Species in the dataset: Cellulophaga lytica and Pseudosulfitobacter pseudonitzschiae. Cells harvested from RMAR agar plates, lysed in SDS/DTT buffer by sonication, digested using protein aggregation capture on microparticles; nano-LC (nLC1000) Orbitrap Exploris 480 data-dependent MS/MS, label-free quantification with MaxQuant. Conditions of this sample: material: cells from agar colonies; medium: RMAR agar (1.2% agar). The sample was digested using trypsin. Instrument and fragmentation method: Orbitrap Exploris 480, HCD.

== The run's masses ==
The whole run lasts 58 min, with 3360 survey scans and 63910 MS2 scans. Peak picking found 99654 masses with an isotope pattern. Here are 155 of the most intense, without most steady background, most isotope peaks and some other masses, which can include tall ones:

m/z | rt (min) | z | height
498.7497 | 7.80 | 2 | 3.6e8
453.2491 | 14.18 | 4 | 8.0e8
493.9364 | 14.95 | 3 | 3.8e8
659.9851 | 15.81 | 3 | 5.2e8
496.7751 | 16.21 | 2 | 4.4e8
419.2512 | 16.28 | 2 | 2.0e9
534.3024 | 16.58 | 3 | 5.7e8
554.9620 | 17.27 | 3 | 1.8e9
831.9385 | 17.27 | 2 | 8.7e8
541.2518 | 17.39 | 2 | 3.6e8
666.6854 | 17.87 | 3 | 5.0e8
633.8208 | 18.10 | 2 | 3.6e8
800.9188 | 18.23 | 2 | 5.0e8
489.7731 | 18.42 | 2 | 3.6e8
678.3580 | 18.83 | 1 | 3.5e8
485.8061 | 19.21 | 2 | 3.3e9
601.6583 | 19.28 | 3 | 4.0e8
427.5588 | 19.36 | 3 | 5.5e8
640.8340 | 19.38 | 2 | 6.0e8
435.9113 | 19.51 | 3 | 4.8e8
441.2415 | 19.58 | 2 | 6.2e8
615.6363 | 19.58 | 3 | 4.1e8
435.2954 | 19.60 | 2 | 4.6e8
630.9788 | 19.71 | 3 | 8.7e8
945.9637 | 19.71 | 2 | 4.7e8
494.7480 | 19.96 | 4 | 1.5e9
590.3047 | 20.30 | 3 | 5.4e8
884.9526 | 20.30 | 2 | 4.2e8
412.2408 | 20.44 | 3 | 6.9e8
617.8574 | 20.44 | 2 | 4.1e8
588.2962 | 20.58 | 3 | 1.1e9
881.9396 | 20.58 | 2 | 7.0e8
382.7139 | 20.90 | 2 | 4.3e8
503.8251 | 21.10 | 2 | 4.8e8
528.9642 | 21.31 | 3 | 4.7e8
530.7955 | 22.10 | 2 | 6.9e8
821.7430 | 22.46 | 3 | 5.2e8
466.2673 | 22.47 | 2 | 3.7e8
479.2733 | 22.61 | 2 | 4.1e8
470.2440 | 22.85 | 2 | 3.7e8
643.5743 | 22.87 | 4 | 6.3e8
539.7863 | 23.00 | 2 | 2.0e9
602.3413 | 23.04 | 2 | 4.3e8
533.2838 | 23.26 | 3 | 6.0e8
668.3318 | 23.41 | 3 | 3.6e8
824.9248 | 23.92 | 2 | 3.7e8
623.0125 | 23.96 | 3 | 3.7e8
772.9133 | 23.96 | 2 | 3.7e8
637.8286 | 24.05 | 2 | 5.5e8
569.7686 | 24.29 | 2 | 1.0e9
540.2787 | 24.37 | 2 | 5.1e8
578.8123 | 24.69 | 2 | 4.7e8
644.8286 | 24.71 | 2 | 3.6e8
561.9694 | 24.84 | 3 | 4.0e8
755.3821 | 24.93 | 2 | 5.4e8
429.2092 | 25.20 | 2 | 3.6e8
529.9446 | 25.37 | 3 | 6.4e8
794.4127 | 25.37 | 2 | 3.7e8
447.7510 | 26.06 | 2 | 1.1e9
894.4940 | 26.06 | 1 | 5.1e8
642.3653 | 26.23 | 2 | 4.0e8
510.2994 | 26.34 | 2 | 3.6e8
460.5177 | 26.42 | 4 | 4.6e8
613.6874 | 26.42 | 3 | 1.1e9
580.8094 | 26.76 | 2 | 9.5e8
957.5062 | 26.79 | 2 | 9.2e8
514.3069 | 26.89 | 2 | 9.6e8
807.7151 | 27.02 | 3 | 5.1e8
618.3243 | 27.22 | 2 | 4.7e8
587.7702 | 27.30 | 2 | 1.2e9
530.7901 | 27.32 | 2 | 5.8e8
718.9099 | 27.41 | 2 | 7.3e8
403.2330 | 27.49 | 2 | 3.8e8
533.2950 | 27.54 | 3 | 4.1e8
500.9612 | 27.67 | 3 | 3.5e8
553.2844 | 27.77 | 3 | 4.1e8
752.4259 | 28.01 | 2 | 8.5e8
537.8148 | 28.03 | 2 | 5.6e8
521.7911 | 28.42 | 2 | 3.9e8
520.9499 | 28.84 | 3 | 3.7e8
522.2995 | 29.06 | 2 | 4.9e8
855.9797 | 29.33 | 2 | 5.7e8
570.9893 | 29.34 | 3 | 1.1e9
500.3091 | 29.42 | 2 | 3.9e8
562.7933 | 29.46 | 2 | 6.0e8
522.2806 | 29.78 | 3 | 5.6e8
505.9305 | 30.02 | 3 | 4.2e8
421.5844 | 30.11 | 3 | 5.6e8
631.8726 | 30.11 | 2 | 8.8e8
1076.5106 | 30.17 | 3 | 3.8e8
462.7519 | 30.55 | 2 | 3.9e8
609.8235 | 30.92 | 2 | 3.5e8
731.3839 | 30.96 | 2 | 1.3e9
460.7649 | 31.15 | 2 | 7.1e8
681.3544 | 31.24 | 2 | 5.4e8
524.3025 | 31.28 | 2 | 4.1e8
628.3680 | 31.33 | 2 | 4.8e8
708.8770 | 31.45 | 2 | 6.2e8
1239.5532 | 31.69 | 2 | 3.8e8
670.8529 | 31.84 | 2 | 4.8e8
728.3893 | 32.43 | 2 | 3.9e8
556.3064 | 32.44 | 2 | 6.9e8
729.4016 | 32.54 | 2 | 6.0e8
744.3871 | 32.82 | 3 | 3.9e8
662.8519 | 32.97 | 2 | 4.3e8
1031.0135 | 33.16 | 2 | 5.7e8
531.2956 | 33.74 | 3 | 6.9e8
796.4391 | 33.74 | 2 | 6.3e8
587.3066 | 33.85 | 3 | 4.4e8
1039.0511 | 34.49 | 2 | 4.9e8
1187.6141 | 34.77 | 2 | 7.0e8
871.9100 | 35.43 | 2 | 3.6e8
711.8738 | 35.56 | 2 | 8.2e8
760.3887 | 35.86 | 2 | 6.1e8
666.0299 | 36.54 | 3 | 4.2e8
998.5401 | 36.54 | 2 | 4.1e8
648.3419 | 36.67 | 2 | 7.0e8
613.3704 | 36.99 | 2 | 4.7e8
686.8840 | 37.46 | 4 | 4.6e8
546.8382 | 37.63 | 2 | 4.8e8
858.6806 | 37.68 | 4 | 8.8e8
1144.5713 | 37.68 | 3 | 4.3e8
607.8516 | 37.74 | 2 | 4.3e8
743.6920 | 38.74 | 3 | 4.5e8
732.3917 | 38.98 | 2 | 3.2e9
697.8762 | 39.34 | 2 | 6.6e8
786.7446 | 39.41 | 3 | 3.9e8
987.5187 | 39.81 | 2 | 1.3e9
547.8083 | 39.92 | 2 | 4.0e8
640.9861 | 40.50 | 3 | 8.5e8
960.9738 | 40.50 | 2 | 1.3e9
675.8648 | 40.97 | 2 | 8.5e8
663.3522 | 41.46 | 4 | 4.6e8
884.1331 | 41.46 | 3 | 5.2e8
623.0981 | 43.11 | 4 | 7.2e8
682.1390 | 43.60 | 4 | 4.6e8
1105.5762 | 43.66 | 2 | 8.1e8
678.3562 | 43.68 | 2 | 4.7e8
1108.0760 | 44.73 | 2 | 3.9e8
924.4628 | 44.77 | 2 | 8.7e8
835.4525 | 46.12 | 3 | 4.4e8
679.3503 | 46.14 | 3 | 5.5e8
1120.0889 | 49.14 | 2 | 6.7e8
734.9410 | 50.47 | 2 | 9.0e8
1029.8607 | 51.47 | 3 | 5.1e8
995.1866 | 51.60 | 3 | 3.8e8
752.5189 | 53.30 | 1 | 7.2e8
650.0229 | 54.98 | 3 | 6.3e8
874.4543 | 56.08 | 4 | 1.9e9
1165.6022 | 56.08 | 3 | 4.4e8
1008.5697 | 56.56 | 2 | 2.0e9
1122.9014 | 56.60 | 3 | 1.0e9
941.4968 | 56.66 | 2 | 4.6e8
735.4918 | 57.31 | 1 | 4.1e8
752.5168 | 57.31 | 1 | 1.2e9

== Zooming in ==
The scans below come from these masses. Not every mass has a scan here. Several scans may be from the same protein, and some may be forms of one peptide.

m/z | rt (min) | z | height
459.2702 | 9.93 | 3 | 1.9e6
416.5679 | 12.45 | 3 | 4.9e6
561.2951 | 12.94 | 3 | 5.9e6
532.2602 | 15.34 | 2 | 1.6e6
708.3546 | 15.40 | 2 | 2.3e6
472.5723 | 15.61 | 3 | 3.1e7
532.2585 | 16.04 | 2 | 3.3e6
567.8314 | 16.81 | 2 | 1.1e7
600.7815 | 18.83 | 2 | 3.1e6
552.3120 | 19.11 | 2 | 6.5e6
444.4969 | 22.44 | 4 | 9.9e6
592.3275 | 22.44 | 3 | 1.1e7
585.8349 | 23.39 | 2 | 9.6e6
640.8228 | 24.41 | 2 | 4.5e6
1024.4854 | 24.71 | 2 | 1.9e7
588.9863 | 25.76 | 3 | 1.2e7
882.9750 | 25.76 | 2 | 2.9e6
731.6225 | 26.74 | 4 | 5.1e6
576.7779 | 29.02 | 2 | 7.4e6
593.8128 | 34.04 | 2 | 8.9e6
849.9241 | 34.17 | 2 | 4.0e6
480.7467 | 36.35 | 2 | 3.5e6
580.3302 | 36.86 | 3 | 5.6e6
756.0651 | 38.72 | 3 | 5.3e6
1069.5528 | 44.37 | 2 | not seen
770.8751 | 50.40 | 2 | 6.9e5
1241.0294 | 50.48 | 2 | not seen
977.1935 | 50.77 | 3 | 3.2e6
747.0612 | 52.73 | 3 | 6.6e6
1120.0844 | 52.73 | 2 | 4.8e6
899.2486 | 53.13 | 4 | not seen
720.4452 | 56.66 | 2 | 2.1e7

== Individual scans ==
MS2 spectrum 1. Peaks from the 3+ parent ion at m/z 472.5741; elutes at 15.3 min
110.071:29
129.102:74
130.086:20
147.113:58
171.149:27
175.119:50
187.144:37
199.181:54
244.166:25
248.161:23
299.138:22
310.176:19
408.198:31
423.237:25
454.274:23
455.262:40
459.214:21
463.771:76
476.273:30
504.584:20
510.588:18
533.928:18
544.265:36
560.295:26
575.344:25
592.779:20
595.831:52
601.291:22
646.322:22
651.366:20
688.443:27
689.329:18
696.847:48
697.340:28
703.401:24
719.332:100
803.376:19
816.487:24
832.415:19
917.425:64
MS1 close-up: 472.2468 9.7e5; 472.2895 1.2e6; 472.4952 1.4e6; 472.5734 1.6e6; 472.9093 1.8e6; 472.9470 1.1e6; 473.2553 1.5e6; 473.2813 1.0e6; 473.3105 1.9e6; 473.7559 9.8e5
Possible identities: {"ITNGINNEHFTR": "99%"}
Source protein: Glycosyl hydrolase BNR repeat-containing protein (Celly_1541, F0R9N3)
What each peak is:
175.119: y1
423.237: y3
560.295: y4
689.329: y5
803.376: y6
917.425: y7
459.214: y7++
544.265: y9++
601.291: y10++
592.779: y10-NH3++
187.144: a2
110.071: imm H

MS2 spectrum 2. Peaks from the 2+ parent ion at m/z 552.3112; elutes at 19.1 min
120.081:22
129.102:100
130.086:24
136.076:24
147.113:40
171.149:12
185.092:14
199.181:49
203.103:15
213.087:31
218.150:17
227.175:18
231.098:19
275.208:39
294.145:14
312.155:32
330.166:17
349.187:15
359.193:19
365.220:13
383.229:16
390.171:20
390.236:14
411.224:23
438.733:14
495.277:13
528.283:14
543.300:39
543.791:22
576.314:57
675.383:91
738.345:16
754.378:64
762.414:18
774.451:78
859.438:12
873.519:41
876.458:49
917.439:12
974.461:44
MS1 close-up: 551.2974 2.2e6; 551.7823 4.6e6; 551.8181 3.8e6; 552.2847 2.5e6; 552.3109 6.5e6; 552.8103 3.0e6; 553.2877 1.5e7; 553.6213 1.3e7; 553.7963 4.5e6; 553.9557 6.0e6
Possible identities: {"ETVVVWDKK": "99%"}
Source protein: Glycerol kinase (glpK, F0RCE6)
What each peak is:
147.113: y1
275.208: y2
390.236: y3
576.314: y4
675.383: y5
774.451: y6
873.519: y7
231.098: b2
330.166: b3
129.102: y1-H2O
130.086: y1-NH3
213.087: b2-H2O
312.155: b3-H2O
411.224: b4-H2O
203.103: a2
543.300: p-H2O++
543.791: p-NH3++

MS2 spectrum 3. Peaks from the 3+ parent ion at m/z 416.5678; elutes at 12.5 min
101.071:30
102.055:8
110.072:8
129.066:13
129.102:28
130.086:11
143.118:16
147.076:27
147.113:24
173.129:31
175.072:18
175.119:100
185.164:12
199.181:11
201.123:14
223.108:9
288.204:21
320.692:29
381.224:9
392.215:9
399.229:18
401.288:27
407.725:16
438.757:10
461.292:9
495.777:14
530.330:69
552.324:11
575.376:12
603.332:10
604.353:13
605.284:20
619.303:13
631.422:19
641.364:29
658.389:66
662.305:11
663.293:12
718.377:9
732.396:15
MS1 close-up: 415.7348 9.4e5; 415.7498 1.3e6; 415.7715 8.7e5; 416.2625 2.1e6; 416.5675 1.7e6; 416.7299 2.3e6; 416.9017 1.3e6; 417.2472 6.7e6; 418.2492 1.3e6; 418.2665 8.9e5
Possible identities: {"GSLNHLTHQLK": "90%"}
Source protein: (R)-citramalate synthase (Celly_2757, F0RAZ7)
What each peak is:
147.113: y1
438.757: y7++
495.777: y8++
552.324: y9++
129.102: y1-H2O
130.086: y1-NH3
101.071: imm Q
110.072: imm H

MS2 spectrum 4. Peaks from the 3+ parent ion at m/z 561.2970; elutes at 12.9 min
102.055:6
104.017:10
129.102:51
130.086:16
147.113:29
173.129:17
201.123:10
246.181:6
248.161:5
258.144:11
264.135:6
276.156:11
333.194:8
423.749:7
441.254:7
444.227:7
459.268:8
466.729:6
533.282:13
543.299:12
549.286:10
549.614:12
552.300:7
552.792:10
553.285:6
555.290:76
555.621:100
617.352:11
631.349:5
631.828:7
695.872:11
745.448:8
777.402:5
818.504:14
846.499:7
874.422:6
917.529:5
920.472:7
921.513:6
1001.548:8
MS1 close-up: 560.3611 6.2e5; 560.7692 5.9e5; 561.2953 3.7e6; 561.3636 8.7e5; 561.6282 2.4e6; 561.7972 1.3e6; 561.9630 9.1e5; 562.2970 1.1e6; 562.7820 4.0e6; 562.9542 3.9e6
Possible identities: {"QYKDTEATKELVEK": "99%"}
Source protein: Glycosyl hydrolase BNR repeat-containing protein (Celly_1541, F0R9N3)
What each peak is:
147.113: y1
276.156: y2
617.352: y5
745.448: y6
846.499: y7
423.749: y7++
917.529: y8
459.268: y8++
631.828: y11++
695.872: y12++
777.402: y13++
129.102: y1-H2O
130.086: y1-NH3
258.144: y2-H2O
264.135: a2
555.290: p-H2O+++
555.621: p-NH3+++
102.055: imm E

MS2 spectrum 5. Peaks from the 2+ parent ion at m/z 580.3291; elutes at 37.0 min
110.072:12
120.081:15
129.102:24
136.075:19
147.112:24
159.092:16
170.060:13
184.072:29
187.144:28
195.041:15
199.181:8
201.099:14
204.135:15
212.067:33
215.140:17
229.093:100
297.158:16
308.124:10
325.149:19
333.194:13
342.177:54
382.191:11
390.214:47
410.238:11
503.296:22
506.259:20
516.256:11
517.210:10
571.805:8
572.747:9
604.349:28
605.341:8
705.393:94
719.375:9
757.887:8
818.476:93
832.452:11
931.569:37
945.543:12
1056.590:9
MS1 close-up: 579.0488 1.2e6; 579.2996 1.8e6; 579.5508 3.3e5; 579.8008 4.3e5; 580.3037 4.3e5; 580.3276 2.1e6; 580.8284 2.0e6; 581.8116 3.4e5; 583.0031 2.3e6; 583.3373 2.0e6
Possible identities: {"NNLLTTIGWK": "99%"}
Source protein: Glycerol kinase (glpK, F0RCE6)
What each peak is:
147.112: y1
333.194: y2
390.214: y3
503.296: y4
604.349: y5
705.393: y6
818.476: y7
931.569: y8
229.093: b2
342.177: b3
129.102: y1-H2O
212.067: b2-NH3
325.149: b3-NH3
201.099: a2
187.144: int. LT-CO
215.140: int. LT
159.092: imm W

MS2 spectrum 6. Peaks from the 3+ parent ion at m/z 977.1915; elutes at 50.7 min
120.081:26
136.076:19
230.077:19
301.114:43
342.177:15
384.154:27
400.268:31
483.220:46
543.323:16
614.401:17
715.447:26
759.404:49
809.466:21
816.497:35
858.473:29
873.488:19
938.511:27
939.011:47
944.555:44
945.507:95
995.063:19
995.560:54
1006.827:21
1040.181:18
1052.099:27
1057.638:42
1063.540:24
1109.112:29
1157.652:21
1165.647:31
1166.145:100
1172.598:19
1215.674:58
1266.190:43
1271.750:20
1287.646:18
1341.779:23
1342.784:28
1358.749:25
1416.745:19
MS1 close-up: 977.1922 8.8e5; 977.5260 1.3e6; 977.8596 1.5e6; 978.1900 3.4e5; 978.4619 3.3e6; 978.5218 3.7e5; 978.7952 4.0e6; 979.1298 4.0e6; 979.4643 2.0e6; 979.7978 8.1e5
Possible identities: {"VDGGATVNNLLMQFQANVLQTTTIRPK": "90%"}
Source protein: Glycerol kinase (glpK, F0RCE6)
What each peak is:
400.268: y3
614.401: y5
715.447: y6
816.497: y7
944.555: y8
1057.638: y9
1341.779: y12
938.511: y16++
995.063: y17++
1165.647: y20++
483.220: b6-H2O
230.077: int. DGG
301.114: int. DGGA
342.177: int. NNL
120.081: imm F
939.011: y16++ 13C
1342.784: y12 13C

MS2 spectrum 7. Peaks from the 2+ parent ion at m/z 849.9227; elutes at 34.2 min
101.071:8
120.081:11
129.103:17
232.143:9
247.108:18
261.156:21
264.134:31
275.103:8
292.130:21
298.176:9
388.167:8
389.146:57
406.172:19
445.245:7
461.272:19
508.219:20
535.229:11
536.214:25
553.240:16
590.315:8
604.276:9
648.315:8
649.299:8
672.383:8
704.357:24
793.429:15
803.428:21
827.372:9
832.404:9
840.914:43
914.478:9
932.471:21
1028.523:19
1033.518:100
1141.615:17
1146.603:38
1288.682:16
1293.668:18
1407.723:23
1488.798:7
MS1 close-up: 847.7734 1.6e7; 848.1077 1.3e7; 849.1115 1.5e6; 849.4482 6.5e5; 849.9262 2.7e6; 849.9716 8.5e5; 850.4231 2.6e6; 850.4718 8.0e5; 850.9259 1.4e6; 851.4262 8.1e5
Possible identities: {"QYNFITEVNETVNK": "99%"}
Source protein: Glycosyl hydrolase BNR repeat-containing protein (Celly_1541, F0R9N3)
What each peak is:
261.156: y2
461.272: y4
590.315: y5
704.357: y6
803.428: y7
932.471: y8
1033.518: y9
1146.603: y10
1293.668: y11
1407.723: y12
292.130: b2
406.172: b3
553.240: b4
129.103: y1-H2O
275.103: b2-NH3
389.146: b3-NH3
535.229: b4-H2O
536.214: b4-NH3
648.315: b5-H2O
649.299: b5-NH3
101.071: a1
264.134: a2
840.914: p-H2O++
120.081: imm F

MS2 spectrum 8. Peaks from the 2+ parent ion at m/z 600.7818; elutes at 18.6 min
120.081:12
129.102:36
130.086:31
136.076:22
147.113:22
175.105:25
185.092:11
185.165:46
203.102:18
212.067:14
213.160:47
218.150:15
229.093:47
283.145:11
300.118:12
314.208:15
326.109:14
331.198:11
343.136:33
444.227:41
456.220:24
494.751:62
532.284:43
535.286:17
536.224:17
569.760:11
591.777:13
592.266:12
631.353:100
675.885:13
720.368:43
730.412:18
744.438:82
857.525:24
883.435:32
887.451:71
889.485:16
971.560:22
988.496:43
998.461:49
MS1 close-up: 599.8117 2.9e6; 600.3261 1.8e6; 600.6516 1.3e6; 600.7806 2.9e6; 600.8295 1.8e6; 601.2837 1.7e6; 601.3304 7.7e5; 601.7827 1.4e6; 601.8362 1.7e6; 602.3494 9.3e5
Possible identities: {"TTDYGQTWTK": "99%"}
Source protein: Glycosyl hydrolase BNR repeat-containing protein (Celly_1541, F0R9N3)
What each peak is:
147.113: y1
535.286: y4
720.368: y6
883.435: y7
998.461: y8
203.102: b2
129.102: y1-H2O
130.086: y1-NH3
185.092: b2-H2O
300.118: b3-H2O
175.105: a2
591.777: p-H2O++
592.266: p-NH3++
136.076: imm Y

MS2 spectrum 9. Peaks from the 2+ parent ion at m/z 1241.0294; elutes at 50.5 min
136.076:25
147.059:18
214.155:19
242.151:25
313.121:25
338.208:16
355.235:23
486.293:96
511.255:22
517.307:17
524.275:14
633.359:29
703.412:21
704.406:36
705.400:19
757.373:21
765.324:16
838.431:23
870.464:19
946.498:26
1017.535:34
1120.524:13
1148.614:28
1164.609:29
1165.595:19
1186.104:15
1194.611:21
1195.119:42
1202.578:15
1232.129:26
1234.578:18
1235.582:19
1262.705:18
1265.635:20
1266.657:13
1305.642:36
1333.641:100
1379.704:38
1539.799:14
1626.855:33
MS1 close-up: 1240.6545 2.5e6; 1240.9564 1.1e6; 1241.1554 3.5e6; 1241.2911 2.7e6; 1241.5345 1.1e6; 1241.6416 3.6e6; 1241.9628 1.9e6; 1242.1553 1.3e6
Possible identities: unassigned

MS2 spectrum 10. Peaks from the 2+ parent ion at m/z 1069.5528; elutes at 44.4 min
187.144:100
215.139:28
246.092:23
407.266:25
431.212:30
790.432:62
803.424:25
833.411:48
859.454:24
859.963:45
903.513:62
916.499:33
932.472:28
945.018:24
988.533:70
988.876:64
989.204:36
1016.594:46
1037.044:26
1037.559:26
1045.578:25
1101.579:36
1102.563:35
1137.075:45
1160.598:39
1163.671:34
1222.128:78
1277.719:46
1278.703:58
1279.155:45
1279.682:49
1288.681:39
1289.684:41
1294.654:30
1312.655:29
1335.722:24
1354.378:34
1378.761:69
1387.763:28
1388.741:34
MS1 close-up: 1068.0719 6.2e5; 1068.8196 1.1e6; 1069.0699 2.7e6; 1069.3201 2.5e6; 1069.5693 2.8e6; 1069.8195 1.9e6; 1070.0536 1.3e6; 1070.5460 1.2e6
Possible identities: {"MNADNTLTNFLLTDNTVIK": "90%"}
Source protein: 5-formyltetrahydrofolate cyclo-ligase (Celly_1074, F0REU8)
What each peak is:
790.432: y7
903.513: y8
1016.594: y9
1163.671: y10
1277.719: y11
1378.761: y12
246.092: b2

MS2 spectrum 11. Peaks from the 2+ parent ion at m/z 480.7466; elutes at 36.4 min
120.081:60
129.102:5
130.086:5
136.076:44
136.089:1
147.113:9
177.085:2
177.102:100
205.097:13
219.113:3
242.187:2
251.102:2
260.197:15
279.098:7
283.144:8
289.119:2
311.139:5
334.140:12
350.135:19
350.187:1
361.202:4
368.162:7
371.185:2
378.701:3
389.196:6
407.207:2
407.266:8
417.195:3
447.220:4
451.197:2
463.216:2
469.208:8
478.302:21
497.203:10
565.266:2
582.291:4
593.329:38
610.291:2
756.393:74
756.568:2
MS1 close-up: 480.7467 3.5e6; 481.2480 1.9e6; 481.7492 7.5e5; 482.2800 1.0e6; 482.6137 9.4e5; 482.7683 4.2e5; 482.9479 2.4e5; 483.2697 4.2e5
Possible identities: {"GFYDAFLK": "99%"}
Source protein: 5-formyltetrahydrofolate cyclo-ligase (Celly_1074, F0REU8)
What each peak is:
147.113: y1
260.197: y2
407.266: y3
478.302: y4
593.329: y5
756.393: y6
378.701: y6++
205.097: b2
368.162: b3
129.102: y1-H2O
130.086: y1-NH3
242.187: y2-H2O
177.102: a2
219.113: int. AF
251.102: int. YD-CO
279.098: int. YD
283.144: int. FY-CO
311.139: int. FY
334.140: int. DAF
350.135: int. YDA
497.203: int. FYDA
120.081: imm F
136.076: imm Y

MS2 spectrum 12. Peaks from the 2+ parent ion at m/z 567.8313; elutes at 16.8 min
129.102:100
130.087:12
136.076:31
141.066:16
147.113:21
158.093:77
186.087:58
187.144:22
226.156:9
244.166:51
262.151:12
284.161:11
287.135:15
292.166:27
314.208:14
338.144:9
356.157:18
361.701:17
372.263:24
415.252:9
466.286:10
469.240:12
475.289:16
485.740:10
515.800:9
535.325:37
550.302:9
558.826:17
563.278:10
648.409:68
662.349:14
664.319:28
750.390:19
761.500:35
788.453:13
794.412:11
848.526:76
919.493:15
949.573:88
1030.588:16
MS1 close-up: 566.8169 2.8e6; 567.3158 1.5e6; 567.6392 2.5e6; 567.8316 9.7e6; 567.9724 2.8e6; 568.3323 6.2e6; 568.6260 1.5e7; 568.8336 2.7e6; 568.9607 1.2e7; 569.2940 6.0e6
Possible identities: {"NATSILYKPK": "99%"}
Source protein: Glycosyl hydrolase BNR repeat-containing protein (Celly_1541, F0R9N3)
What each peak is:
147.113: y1
244.166: y2
372.263: y3
535.325: y4
648.409: y5
761.500: y6
848.526: y7
949.573: y8
475.289: y8++
186.087: b2
287.135: b3
129.102: y1-H2O
130.087: y1-NH3
226.156: y2-H2O
466.286: y8-H2O++
356.157: b4-H2O
469.240: b5-H2O
158.093: a2
558.826: p-H2O++
292.166: int. YK
314.208: int. SIL
415.252: int. TSIL
136.076: imm Y

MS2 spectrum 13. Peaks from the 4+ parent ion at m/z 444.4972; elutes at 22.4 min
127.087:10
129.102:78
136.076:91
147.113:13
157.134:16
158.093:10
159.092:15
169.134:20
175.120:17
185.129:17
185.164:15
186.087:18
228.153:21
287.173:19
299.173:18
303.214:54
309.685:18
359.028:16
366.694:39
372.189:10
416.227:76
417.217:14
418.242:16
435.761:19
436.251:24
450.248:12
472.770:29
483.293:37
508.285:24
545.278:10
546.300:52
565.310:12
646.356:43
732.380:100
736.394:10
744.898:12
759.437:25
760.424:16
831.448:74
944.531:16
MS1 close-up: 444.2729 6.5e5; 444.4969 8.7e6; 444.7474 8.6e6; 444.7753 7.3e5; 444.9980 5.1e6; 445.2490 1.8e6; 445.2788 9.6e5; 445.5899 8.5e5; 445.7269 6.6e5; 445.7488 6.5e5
Possible identities: {"TGKPVYNAIVWQDKR": "99%"}
Source protein: Glycerol kinase (glpK, F0RCE6)
What each peak is:
175.120: y1
303.214: y2
418.242: y3
546.300: y4
732.380: y5
366.694: y5++
508.285: y8++
565.310: y9++
744.898: y12++
287.173: b3
483.293: b5
646.356: b6
831.448: b8
416.227: b8++
944.531: b9
472.770: b9++
158.093: y1-NH3
736.394: y12-NH3++
372.189: b7-NH3++
157.134: int. AI-CO
185.129: int. AI
186.087: int. NA
299.173: int. NAI
136.076: imm Y
159.092: imm W

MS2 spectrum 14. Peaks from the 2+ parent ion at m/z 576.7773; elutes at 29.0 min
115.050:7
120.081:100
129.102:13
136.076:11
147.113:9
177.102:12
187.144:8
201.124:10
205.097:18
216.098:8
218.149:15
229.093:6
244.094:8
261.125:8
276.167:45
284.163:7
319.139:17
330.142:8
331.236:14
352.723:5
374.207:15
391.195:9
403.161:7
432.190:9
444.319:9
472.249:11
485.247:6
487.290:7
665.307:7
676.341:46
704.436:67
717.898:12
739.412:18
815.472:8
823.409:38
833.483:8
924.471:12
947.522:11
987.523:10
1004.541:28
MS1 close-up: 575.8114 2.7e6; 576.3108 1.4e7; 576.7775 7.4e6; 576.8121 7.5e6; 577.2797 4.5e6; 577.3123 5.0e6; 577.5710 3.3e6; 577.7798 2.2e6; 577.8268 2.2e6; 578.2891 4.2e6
Possible identities: {"GGNTFVWDTR": "99%"}
Source protein: Glycosyl hydrolase BNR repeat-containing protein (Celly_1541, F0R9N3)
What each peak is:
276.167: y2
391.195: y3
676.341: y5
823.409: y6
115.050: b2
229.093: b3
330.142: b4
216.098: int. NT
403.161: int. WDT
120.081: imm F

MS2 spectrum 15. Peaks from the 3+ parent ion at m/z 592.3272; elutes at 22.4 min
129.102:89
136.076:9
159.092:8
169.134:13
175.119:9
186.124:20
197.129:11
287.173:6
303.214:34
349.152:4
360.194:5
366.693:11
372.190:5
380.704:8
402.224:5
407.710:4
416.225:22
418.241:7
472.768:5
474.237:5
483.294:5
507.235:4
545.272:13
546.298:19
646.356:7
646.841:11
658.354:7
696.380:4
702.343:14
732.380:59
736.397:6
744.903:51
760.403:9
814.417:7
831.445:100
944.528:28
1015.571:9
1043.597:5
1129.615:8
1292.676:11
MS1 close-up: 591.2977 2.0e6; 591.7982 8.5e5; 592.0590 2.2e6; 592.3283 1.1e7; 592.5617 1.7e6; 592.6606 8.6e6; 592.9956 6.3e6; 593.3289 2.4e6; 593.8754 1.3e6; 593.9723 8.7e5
The same neutral mass as scan 13, at another charge and at about the same time. Recurring here: scan 13's b9++, y1, y2, y3, y4, y5, y5++ and y12++.
Possible identities: {"TGKPVYNAIVWQDKR": "99%"}
Source protein: Glycerol kinase (glpK, F0RCE6)
What each peak is:
175.119: y1
303.214: y2
418.241: y3
546.298: y4
732.380: y5
366.693: y5++
1015.571: y8
1129.615: y9
1292.676: y10
646.841: y10++
696.380: y11++
744.903: y12++
287.173: b3
483.294: b5
646.356: b6
760.403: b7
380.704: b7++
831.445: b8
416.225: b8++
944.528: b9
472.768: b9++
1043.597: b10
736.397: y12-NH3++
372.190: b7-NH3++
814.417: b8-NH3
407.710: b8-NH3++
169.134: int. PV-CO
186.124: int. GK
197.129: int. PV
349.152: int. YNA
360.194: int. PVY
474.237: int. PVYN
545.272: int. PVYNA
658.354: int. PVYNAI
136.076: imm Y
159.092: imm W

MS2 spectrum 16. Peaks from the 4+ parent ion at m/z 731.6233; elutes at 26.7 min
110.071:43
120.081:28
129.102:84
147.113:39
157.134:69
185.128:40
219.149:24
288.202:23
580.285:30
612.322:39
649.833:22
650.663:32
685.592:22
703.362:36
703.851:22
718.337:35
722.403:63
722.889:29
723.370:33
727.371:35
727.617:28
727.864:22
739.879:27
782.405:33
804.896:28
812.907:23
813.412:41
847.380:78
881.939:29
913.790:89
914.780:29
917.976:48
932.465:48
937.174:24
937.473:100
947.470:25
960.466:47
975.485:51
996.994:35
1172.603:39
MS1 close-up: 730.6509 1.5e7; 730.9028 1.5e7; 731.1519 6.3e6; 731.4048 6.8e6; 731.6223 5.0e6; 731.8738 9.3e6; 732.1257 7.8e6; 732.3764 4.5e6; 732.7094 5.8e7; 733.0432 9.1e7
Possible identities: {"LAGSNHPNGVITHFYINKLEENDNVK": "99%"}
Source protein: Glycosyl hydrolase BNR repeat-containing protein (Celly_1541, F0R9N3)
What each peak is:
147.113: y1
718.337: y6
847.380: y7
960.466: y8
739.879: y12++
813.412: y13++
881.939: y14++
932.465: y15++
1172.603: y20++
913.790: y24+++
685.592: y24++++
937.473: y25+++
185.128: b2
580.285: b6
947.470: b10
649.833: b13++
723.370: b14++
804.896: b15++
129.102: y1-H2O
157.134: a2
727.371: p-NH3++++
110.071: imm H
120.081: imm F
727.617: p-NH3++++ 13C
727.864: p-NH3++++ 13C2

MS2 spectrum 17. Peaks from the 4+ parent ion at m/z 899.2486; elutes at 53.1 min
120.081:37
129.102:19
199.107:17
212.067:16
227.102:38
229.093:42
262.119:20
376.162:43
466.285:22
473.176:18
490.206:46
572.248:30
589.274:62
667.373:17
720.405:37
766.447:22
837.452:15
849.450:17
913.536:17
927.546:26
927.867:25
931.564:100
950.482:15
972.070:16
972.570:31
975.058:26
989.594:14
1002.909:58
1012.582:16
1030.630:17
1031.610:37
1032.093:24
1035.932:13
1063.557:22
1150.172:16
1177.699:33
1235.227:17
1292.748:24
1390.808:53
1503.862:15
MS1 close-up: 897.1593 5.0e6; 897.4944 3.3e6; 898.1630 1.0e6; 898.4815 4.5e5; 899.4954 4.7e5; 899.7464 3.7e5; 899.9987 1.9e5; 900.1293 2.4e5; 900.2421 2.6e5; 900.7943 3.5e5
Possible identities: {"NNFNVPEPVDGIEILPNKIDVVFVPLLAFDKK": "90%"}
Source protein: 5-formyltetrahydrofolate cyclo-ligase (Celly_1074, F0REU8)
What each peak is:
931.564: y8
466.285: y8++
1030.630: y9
1177.699: y10
972.070: y17++
229.093: b2
376.162: b3
490.206: b4
589.274: b5
129.102: y1-H2O
212.067: b2-NH3
473.176: b4-NH3
572.248: b5-NH3
199.107: int. PE-CO
227.102: int. PE
262.119: int. NF
120.081: imm F
972.570: y17++ 13C

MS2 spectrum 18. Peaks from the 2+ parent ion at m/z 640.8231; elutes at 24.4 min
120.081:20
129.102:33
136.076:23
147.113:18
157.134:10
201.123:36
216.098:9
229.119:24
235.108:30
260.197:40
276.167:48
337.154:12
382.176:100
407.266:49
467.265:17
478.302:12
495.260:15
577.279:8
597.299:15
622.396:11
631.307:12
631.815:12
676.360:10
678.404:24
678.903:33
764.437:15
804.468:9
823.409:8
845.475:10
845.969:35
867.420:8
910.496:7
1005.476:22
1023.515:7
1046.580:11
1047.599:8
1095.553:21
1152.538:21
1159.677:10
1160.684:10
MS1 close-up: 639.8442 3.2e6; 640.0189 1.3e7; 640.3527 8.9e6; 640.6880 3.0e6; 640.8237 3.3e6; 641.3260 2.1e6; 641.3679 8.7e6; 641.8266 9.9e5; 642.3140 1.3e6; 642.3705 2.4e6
Possible identities: {"KGGNTFVWDTR": "90%"}
Source protein: Glycosyl hydrolase BNR repeat-containing protein (Celly_1541, F0R9N3)
What each peak is:
276.167: y2
577.279: y4
823.409: y6
1152.538: y10
1005.476: b9
631.815: p-H2O++
120.081: imm F

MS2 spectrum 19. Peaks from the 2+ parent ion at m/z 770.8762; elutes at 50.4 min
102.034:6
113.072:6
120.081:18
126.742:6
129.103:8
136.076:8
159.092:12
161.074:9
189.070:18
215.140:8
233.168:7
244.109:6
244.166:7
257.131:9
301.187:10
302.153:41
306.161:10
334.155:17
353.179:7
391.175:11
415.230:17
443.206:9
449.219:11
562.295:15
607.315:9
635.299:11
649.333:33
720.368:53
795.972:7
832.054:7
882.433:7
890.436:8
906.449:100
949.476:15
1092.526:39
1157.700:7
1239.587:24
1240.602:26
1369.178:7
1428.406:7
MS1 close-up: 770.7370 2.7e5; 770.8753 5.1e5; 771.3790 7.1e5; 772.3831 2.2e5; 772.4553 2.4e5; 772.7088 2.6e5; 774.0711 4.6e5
Possible identities: {"GMIFWWASFNGPK": "99%"}
Source protein: Glycosyl hydrolase BNR repeat-containing protein (Celly_1541, F0R9N3)
What each peak is:
244.166: y2
301.187: y3
415.230: y4
562.295: y5
649.333: y6
720.368: y7
906.449: y8
1092.526: y9
1239.587: y10
189.070: b2
302.153: b3
449.219: b4
635.299: b5
129.103: y1-H2O
161.074: a2
306.161: int. FW-CO
334.155: int. FW
120.081: imm F
159.092: imm W

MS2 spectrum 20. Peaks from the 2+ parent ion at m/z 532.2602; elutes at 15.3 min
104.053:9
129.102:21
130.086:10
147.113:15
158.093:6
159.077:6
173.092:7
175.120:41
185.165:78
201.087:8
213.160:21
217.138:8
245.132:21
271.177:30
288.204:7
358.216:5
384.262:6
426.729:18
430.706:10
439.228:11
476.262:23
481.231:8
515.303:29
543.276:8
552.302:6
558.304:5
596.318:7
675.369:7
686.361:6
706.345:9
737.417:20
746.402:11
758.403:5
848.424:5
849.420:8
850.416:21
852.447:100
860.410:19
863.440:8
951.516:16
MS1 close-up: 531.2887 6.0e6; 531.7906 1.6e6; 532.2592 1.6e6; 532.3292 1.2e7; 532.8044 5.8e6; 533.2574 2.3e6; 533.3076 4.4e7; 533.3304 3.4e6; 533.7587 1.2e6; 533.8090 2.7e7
Possible identities: {"AEASIADMQK": "90%"}
Source protein: Glycosyl hydrolase BNR repeat-containing protein (Celly_1541, F0R9N3)
What each peak is:
147.113: y1
863.440: y8
201.087: b2
543.276: b6
129.102: y1-H2O
130.086: y1-NH3
173.092: a2
104.053: imm M

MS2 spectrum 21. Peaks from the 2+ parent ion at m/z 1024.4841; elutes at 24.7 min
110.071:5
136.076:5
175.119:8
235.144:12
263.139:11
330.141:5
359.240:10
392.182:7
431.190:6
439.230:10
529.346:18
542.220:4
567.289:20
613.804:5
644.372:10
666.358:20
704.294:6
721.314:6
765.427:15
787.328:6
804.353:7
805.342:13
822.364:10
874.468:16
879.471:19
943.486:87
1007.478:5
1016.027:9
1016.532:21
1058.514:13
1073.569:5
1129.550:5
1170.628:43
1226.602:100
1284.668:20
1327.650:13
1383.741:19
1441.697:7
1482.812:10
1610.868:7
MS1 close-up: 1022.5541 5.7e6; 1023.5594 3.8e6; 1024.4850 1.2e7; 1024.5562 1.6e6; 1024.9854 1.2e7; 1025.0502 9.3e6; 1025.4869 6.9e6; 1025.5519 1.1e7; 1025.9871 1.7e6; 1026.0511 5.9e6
Possible identities: no confident match
Seems to contain ions of: STIHQVVNPPKELWGTSR/2 at m/z 1025.05, with y1 175.119, b4 439.230, b5 567.289, b6 666.358, b7 765.427, b8 879.471, b10 1073.569, y10 1170.628, y11 1284.668, y12 1383.741, y13 1482.812, y14 1610.868

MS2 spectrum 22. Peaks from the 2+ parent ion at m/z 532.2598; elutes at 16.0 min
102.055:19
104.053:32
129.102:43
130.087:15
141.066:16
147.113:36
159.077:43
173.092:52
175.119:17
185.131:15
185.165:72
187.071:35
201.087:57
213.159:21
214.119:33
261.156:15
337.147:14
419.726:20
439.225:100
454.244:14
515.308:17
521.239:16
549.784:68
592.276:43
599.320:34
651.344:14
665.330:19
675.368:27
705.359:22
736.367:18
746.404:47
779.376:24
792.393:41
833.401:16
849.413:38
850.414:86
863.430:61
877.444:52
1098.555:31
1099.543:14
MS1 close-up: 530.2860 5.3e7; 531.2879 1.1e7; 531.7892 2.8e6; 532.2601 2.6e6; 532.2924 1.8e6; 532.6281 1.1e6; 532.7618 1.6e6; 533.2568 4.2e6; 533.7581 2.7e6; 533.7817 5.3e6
Same precursor as scan 20. Shared peaks include that scan's b2, y1 and y8.
Possible identities: {"AEASIADMQK": "99%"}
Source protein: Glycosyl hydrolase BNR repeat-containing protein (Celly_1541, F0R9N3)
What each peak is:
147.113: y1
521.239: y4
592.276: y5
705.359: y6
792.393: y7
863.430: y8
201.087: b2
129.102: y1-H2O
130.087: y1-NH3
173.092: a2
102.055: imm E
104.053: imm M

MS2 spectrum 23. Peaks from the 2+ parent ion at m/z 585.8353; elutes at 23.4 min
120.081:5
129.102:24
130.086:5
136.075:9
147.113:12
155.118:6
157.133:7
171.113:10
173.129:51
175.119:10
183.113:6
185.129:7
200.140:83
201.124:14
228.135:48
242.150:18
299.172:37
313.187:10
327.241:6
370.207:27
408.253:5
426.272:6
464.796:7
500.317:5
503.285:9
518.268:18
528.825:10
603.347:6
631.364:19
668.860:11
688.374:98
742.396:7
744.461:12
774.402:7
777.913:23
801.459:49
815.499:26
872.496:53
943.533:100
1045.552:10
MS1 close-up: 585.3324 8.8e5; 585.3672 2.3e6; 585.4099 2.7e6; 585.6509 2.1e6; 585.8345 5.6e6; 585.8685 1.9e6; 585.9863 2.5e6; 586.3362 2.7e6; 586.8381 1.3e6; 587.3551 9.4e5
Possible identities: {"NIAAIGITNQR": "99%"}
Source protein: Glycerol kinase (glpK, F0RCE6)
What each peak is:
175.119: y1
518.268: y4
688.374: y6
801.459: y7
872.496: y8
943.533: y9
228.135: b2
299.172: b3
370.207: b4
200.140: a2
157.133: int. IA-CO
171.113: int. IG
185.129: int. IA
242.150: int. AIG
313.187: int. AAIG

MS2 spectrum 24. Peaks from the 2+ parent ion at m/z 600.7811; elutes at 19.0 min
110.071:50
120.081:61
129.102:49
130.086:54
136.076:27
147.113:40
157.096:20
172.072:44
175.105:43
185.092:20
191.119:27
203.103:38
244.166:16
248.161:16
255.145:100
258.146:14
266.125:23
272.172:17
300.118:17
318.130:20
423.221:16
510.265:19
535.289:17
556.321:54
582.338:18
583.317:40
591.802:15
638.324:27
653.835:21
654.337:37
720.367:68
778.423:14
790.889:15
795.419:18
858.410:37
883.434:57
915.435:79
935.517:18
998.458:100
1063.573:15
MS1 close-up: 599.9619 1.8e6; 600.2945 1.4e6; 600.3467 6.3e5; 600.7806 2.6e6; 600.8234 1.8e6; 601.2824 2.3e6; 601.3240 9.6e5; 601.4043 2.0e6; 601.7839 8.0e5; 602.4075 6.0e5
The same precursor as scan 8 and at about the same time. The peaks in common include scan 8's b2, y1, y4, y6, y7 and y8.
Possible identities: {"TTDYGQTWTK": "99%"}
Source protein: Glycosyl hydrolase BNR repeat-containing protein (Celly_1541, F0R9N3)
What each peak is:
147.113: y1
248.161: y2
535.289: y4
720.367: y6
883.434: y7
998.458: y8
203.103: b2
318.130: b3
129.102: y1-H2O
130.086: y1-NH3
185.092: b2-H2O
300.118: b3-H2O
136.076: imm Y
Another precursor seems to contribute: HQQIATVFEK/2 at m/z 600.82, with b2 266.125, y3 423.221, b7 778.423, y8 935.517, y9 1063.573

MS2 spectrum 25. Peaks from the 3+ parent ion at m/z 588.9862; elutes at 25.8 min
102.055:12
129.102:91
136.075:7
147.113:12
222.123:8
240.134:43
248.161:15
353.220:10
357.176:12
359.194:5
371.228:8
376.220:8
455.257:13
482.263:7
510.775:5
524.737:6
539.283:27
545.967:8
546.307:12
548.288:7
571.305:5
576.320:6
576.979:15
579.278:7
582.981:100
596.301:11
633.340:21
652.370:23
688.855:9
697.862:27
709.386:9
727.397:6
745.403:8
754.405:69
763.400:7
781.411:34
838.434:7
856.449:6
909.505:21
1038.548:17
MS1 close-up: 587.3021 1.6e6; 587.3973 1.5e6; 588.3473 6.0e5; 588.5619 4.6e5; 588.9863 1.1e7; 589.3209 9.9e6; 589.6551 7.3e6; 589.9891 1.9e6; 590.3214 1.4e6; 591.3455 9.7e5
Possible identities: {"EKLENIEKELYQTK": "99%"}
Source protein: Glycosyl hydrolase BNR repeat-containing protein (Celly_1541, F0R9N3)
What each peak is:
147.113: y1
248.161: y2
376.220: y3
539.283: y4
652.370: y5
781.411: y6
909.505: y7
455.257: y7++
1038.548: y8
576.320: y9++
633.340: y10++
697.862: y11++
754.405: y12++
545.967: y13+++
371.228: b3
727.397: b6
856.449: b7
129.102: y1-H2O
359.194: y3-NH3
763.400: y6-H2O
510.775: y8-H2O++
688.855: y11-H2O++
745.403: y12-H2O++
240.134: b2-H2O
353.220: b3-H2O
482.263: b4-H2O
596.301: b5-H2O
709.386: b6-H2O
838.434: b7-H2O
548.288: b9-H2O++
102.055: a1
582.981: p-H2O+++
357.176: int. LEN
136.075: imm Y

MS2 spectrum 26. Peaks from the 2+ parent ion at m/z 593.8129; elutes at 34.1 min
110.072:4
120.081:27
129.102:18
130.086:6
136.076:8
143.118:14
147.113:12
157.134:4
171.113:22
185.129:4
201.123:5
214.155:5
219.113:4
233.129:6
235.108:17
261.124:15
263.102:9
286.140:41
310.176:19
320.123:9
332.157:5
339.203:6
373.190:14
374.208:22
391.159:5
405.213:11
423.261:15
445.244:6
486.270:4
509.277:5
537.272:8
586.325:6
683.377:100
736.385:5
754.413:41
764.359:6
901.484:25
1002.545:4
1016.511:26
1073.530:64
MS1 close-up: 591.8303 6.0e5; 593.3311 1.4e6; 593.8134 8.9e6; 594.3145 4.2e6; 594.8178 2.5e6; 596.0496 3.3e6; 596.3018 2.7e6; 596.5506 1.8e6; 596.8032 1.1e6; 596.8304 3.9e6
Possible identities: {"LGDFAPYLYK": "99%"}
Source protein: Glycosyl hydrolase BNR repeat-containing protein (Celly_1541, F0R9N3)
What each peak is:
147.113: y1
310.176: y2
423.261: y3
586.325: y4
683.377: y5
754.413: y6
901.484: y7
1016.511: y8
1073.530: y9
537.272: y9++
171.113: b2
286.140: b3
764.359: b7
129.102: y1-H2O
130.086: y1-NH3
143.118: a2
219.113: int. FA
233.129: int. PY-CO
235.108: int. DF-CO
261.124: int. PY
263.102: int. DF
320.123: int. GDF
374.208: int. PYL
391.159: int. GDFA
445.244: int. APYL
120.081: imm F
136.076: imm Y

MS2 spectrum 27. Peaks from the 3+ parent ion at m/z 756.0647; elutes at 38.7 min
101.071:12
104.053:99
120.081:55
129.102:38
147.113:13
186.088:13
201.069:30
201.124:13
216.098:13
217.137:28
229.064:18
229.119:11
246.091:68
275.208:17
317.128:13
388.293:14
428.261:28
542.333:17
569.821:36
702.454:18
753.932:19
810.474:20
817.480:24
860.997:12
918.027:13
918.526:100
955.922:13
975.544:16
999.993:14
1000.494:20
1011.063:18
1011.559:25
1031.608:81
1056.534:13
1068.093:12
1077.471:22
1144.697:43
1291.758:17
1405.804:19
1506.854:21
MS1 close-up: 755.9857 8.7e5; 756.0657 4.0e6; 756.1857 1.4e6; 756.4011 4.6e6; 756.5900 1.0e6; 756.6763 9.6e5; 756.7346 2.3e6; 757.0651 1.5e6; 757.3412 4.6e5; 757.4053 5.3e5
Relative to scan 10, this peptide measures about 128.08 Da heavier. Recurring here: that scan's b2. Moved by the same mass: scan 10's y7 to 918.526 (y8 here), y8 to 1031.608 (y9 here), y9 to 1144.697 (y10 here), y10 to 1291.758 (y11 here), y11 to 1405.804 (y12 here).
Possible identities: {"MNADNTLTNFLLTDNTVIKK": "99%"}
Source protein: 5-formyltetrahydrofolate cyclo-ligase (Celly_1074, F0REU8)
What each peak is:
147.113: y1
275.208: y2
388.293: y3
702.454: y6
817.480: y7
918.526: y8
1031.608: y9
1144.697: y10
1291.758: y11
1405.804: y12
1506.854: y13
753.932: y13++
810.474: y14++
860.997: y15++
918.027: y16++
246.091: b2
317.128: b3
129.102: y1-H2O
229.064: b2-NH3
186.088: int. NA
201.124: int. TV
216.098: int. NT
104.053: imm M
120.081: imm F

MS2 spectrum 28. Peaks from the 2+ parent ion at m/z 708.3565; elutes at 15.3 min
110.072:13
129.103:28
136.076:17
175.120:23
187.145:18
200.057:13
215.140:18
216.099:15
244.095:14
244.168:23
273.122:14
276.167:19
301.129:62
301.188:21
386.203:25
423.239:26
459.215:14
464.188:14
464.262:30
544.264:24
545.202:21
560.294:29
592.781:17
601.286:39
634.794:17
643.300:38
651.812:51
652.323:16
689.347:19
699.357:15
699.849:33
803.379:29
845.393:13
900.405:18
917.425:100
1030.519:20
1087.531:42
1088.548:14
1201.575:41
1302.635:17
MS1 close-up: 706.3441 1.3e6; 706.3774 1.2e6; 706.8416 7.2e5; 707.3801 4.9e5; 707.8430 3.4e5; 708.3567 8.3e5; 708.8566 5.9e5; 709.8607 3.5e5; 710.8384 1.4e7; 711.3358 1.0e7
Same neutral mass as scan 1, in a different charge state and at about the same time. Shared peaks include that scan's y1, y3, y4, y6, y7, y7++, y9++ and y10++.
Possible identities: {"ITNGINNEHFTR": "99%"}
Source protein: Glycosyl hydrolase BNR repeat-containing protein (Celly_1541, F0R9N3)
What each peak is:
175.120: y1
276.167: y2
423.239: y3
560.294: y4
689.347: y5
803.379: y6
917.425: y7
459.215: y7++
1030.519: y8
1087.531: y9
544.264: y9++
1201.575: y10
601.286: y10++
1302.635: y11
651.812: y11++
215.140: b2
386.203: b4
900.405: y7-NH3
592.781: y10-NH3++
643.300: y11-NH3++
187.145: a2
301.188: a3
699.357: p-H2O++
699.849: p-NH3++
216.099: int. TN
244.095: int. NE
273.122: int. TNG
110.072: imm H

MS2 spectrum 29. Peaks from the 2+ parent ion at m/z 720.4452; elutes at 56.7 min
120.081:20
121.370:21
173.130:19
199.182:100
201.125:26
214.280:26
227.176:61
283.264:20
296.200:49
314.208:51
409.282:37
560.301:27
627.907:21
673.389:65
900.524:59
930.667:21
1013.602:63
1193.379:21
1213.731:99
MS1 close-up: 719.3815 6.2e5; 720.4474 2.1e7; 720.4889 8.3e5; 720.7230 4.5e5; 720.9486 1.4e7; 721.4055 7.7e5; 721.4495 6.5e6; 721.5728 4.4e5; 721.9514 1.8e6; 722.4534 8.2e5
Possible identities: {"LISILNILNELGK": "99%"}
Source protein: Transcriptional regulator, AraC family (Celly_0502, F0RA08)
What each peak is:
560.301: y5
673.389: y6
900.524: y8
1013.602: y9
227.176: b2
314.208: b3
296.200: b3-H2O
409.282: b4-H2O
199.182: a2
173.130: int. IS-CO
201.125: int. IS

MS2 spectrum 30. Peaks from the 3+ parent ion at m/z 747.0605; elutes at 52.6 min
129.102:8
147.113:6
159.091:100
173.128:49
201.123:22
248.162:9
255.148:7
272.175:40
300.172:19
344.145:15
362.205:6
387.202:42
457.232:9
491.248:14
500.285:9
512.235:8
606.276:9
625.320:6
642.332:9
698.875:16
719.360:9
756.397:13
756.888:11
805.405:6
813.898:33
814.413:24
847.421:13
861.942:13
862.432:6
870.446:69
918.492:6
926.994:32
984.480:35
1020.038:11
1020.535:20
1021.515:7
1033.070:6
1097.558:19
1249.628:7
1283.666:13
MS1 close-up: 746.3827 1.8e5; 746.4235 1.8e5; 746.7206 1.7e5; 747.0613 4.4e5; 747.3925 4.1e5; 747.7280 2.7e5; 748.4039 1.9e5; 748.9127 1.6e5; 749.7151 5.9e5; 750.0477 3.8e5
Possible identities: {"SLWILDDLSVLHQLDENTK": "99%"}
Source protein: Glycosyl hydrolase BNR repeat-containing protein (Celly_1541, F0R9N3)
What each peak is:
147.113: y1
248.162: y2
362.205: y3
491.248: y4
606.276: y5
719.360: y6
847.421: y7
984.480: y8
1097.558: y9
1283.666: y11
642.332: y11++
698.875: y12++
756.397: y13++
813.898: y14++
870.446: y15++
926.994: y16++
1020.038: y17++
201.123: b2
387.202: b3
500.285: b4
129.102: y1-H2O
805.405: y14-NH3++
861.942: y15-NH3++
173.128: a2
272.175: int. LW-CO
300.172: int. LW
344.145: int. LDD
457.232: int. ILDD
159.091: imm W
1020.535: y17++ 13C

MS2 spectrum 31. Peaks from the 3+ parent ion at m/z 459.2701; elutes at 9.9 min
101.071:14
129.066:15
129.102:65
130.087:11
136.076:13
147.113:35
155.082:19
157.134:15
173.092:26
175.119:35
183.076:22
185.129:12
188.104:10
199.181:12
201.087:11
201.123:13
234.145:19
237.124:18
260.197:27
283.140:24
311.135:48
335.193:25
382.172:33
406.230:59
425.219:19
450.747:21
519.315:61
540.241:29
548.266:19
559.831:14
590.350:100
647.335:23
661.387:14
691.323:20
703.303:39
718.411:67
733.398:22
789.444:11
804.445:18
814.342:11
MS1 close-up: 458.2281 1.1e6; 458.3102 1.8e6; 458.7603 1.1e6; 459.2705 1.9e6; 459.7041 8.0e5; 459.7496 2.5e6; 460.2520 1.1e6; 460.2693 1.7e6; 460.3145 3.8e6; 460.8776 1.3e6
Possible identities: {"GSLNHLTHQLKK": "60%", "SLTEDKLEAIKK selected as M+1": "5%", "anything else": "35%"}
Another sequence also explains some of the peaks.
Source protein: (R)-citramalate synthase (Celly_2757, F0RAZ7), if the peptide is right
What each peak is (first sequence):
147.113: y1
559.831: y9++
129.102: y1-H2O
130.087: y1-NH3
101.071: imm Q
Another precursor seems to contribute: EAGAALATSK/2 at m/z 459.75, with b2 201.087, y2 234.145, y3 335.193, y4 406.230, y5 519.315, y6 590.350, y7 661.387, y8 718.411, y9 789.444

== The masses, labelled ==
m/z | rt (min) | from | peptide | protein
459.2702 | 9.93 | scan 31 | GSLNHLTHQLKK (uncertain) | (R)-citramalate synthase (F0RAZ7), if the peptide is right
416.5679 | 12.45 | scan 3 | GSLNHLTHQLK | (R)-citramalate synthase (F0RAZ7)
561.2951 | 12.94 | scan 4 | QYKDTEATKELVEK | Glycosyl hydrolase BNR repeat-containing protein (F0R9N3)
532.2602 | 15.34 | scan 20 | AEASIADMQK | Glycosyl hydrolase BNR repeat-containing protein (F0R9N3)
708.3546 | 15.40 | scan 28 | ITNGINNEHFTR | Glycosyl hydrolase BNR repeat-containing protein (F0R9N3)
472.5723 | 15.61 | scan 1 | ITNGINNEHFTR | Glycosyl hydrolase BNR repeat-containing protein (F0R9N3)
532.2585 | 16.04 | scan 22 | AEASIADMQK | Glycosyl hydrolase BNR repeat-containing protein (F0R9N3)
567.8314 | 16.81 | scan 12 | NATSILYKPK | Glycosyl hydrolase BNR repeat-containing protein (F0R9N3)
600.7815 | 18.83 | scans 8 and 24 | TTDYGQTWTK | Glycosyl hydrolase BNR repeat-containing protein (F0R9N3)
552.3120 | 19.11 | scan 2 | ETVVVWDKK | glpK
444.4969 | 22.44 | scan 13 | TGKPVYNAIVWQDKR | glpK
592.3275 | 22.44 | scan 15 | TGKPVYNAIVWQDKR | glpK
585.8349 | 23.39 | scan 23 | NIAAIGITNQR | glpK
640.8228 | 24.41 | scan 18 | KGGNTFVWDTR | Glycosyl hydrolase BNR repeat-containing protein (F0R9N3)
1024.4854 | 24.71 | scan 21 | no label | -
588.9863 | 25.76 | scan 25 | EKLENIEKELYQTK | Glycosyl hydrolase BNR repeat-containing protein (F0R9N3)
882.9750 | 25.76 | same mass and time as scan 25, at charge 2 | EKLENIEKELYQTK | Glycosyl hydrolase BNR repeat-containing protein (F0R9N3)
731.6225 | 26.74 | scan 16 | LAGSNHPNGVITHFYINKLEENDNVK | Glycosyl hydrolase BNR repeat-containing protein (F0R9N3)
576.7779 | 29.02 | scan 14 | GGNTFVWDTR | Glycosyl hydrolase BNR repeat-containing protein (F0R9N3)
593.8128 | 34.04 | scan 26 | LGDFAPYLYK | Glycosyl hydrolase BNR repeat-containing protein (F0R9N3)
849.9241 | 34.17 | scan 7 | QYNFITEVNETVNK | Glycosyl hydrolase BNR repeat-containing protein (F0R9N3)
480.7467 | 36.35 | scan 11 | GFYDAFLK | 5-formyltetrahydrofolate cyclo-ligase (F0REU8)
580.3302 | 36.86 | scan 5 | NNLLTTIGWK | glpK
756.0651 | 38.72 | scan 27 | MNADNTLTNFLLTDNTVIKK | 5-formyltetrahydrofolate cyclo-ligase (F0REU8)
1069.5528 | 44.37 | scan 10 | MNADNTLTNFLLTDNTVIK | 5-formyltetrahydrofolate cyclo-ligase (F0REU8)
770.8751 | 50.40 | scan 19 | GMIFWWASFNGPK | Glycosyl hydrolase BNR repeat-containing protein (F0R9N3)
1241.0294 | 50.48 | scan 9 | no label | -
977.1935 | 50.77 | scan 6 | VDGGATVNNLLMQFQANVLQTTTIRPK | glpK
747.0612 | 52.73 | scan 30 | SLWILDDLSVLHQLDENTK | Glycosyl hydrolase BNR repeat-containing protein (F0R9N3)
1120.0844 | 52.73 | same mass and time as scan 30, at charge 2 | SLWILDDLSVLHQLDENTK | Glycosyl hydrolase BNR repeat-containing protein (F0R9N3)
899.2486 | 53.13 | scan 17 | NNFNVPEPVDGIEILPNKIDVVFVPLLAFDKK | 5-formyltetrahydrofolate cyclo-ligase (F0REU8)
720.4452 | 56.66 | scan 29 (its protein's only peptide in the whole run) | LISILNILNELGK | Transcriptional regulator, AraC family (F0RA08) (rests on one peptide)

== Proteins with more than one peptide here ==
- Scans 1, 4, 7, 8, 12, 14, 16, 18, 19, 20, 22, 24, 25, 26, 28 and 30: 13 peptides of Glycosyl hydrolase BNR repeat-containing protein (Celly_1541, F0R9N3). These scans cover residues 627-658, 718-746, 762-787, 816-826, 835-847, 876-899, 920-933 and 939-952 of its 1033 residues.
- Scans 2, 5, 6, 13, 15 and 23: 5 peptides of Glycerol kinase (glpK, F0RCE6). These scans cover residues 72-106, 282-291 and 406-432 of its 498 residues.
- Scans 10, 11, 17 and 27: 4 peptides of 5-formyltetrahydrofolate cyclo-ligase (Celly_1074, F0REU8). These scans cover residues 86-137 and 146-153 of its 195 residues.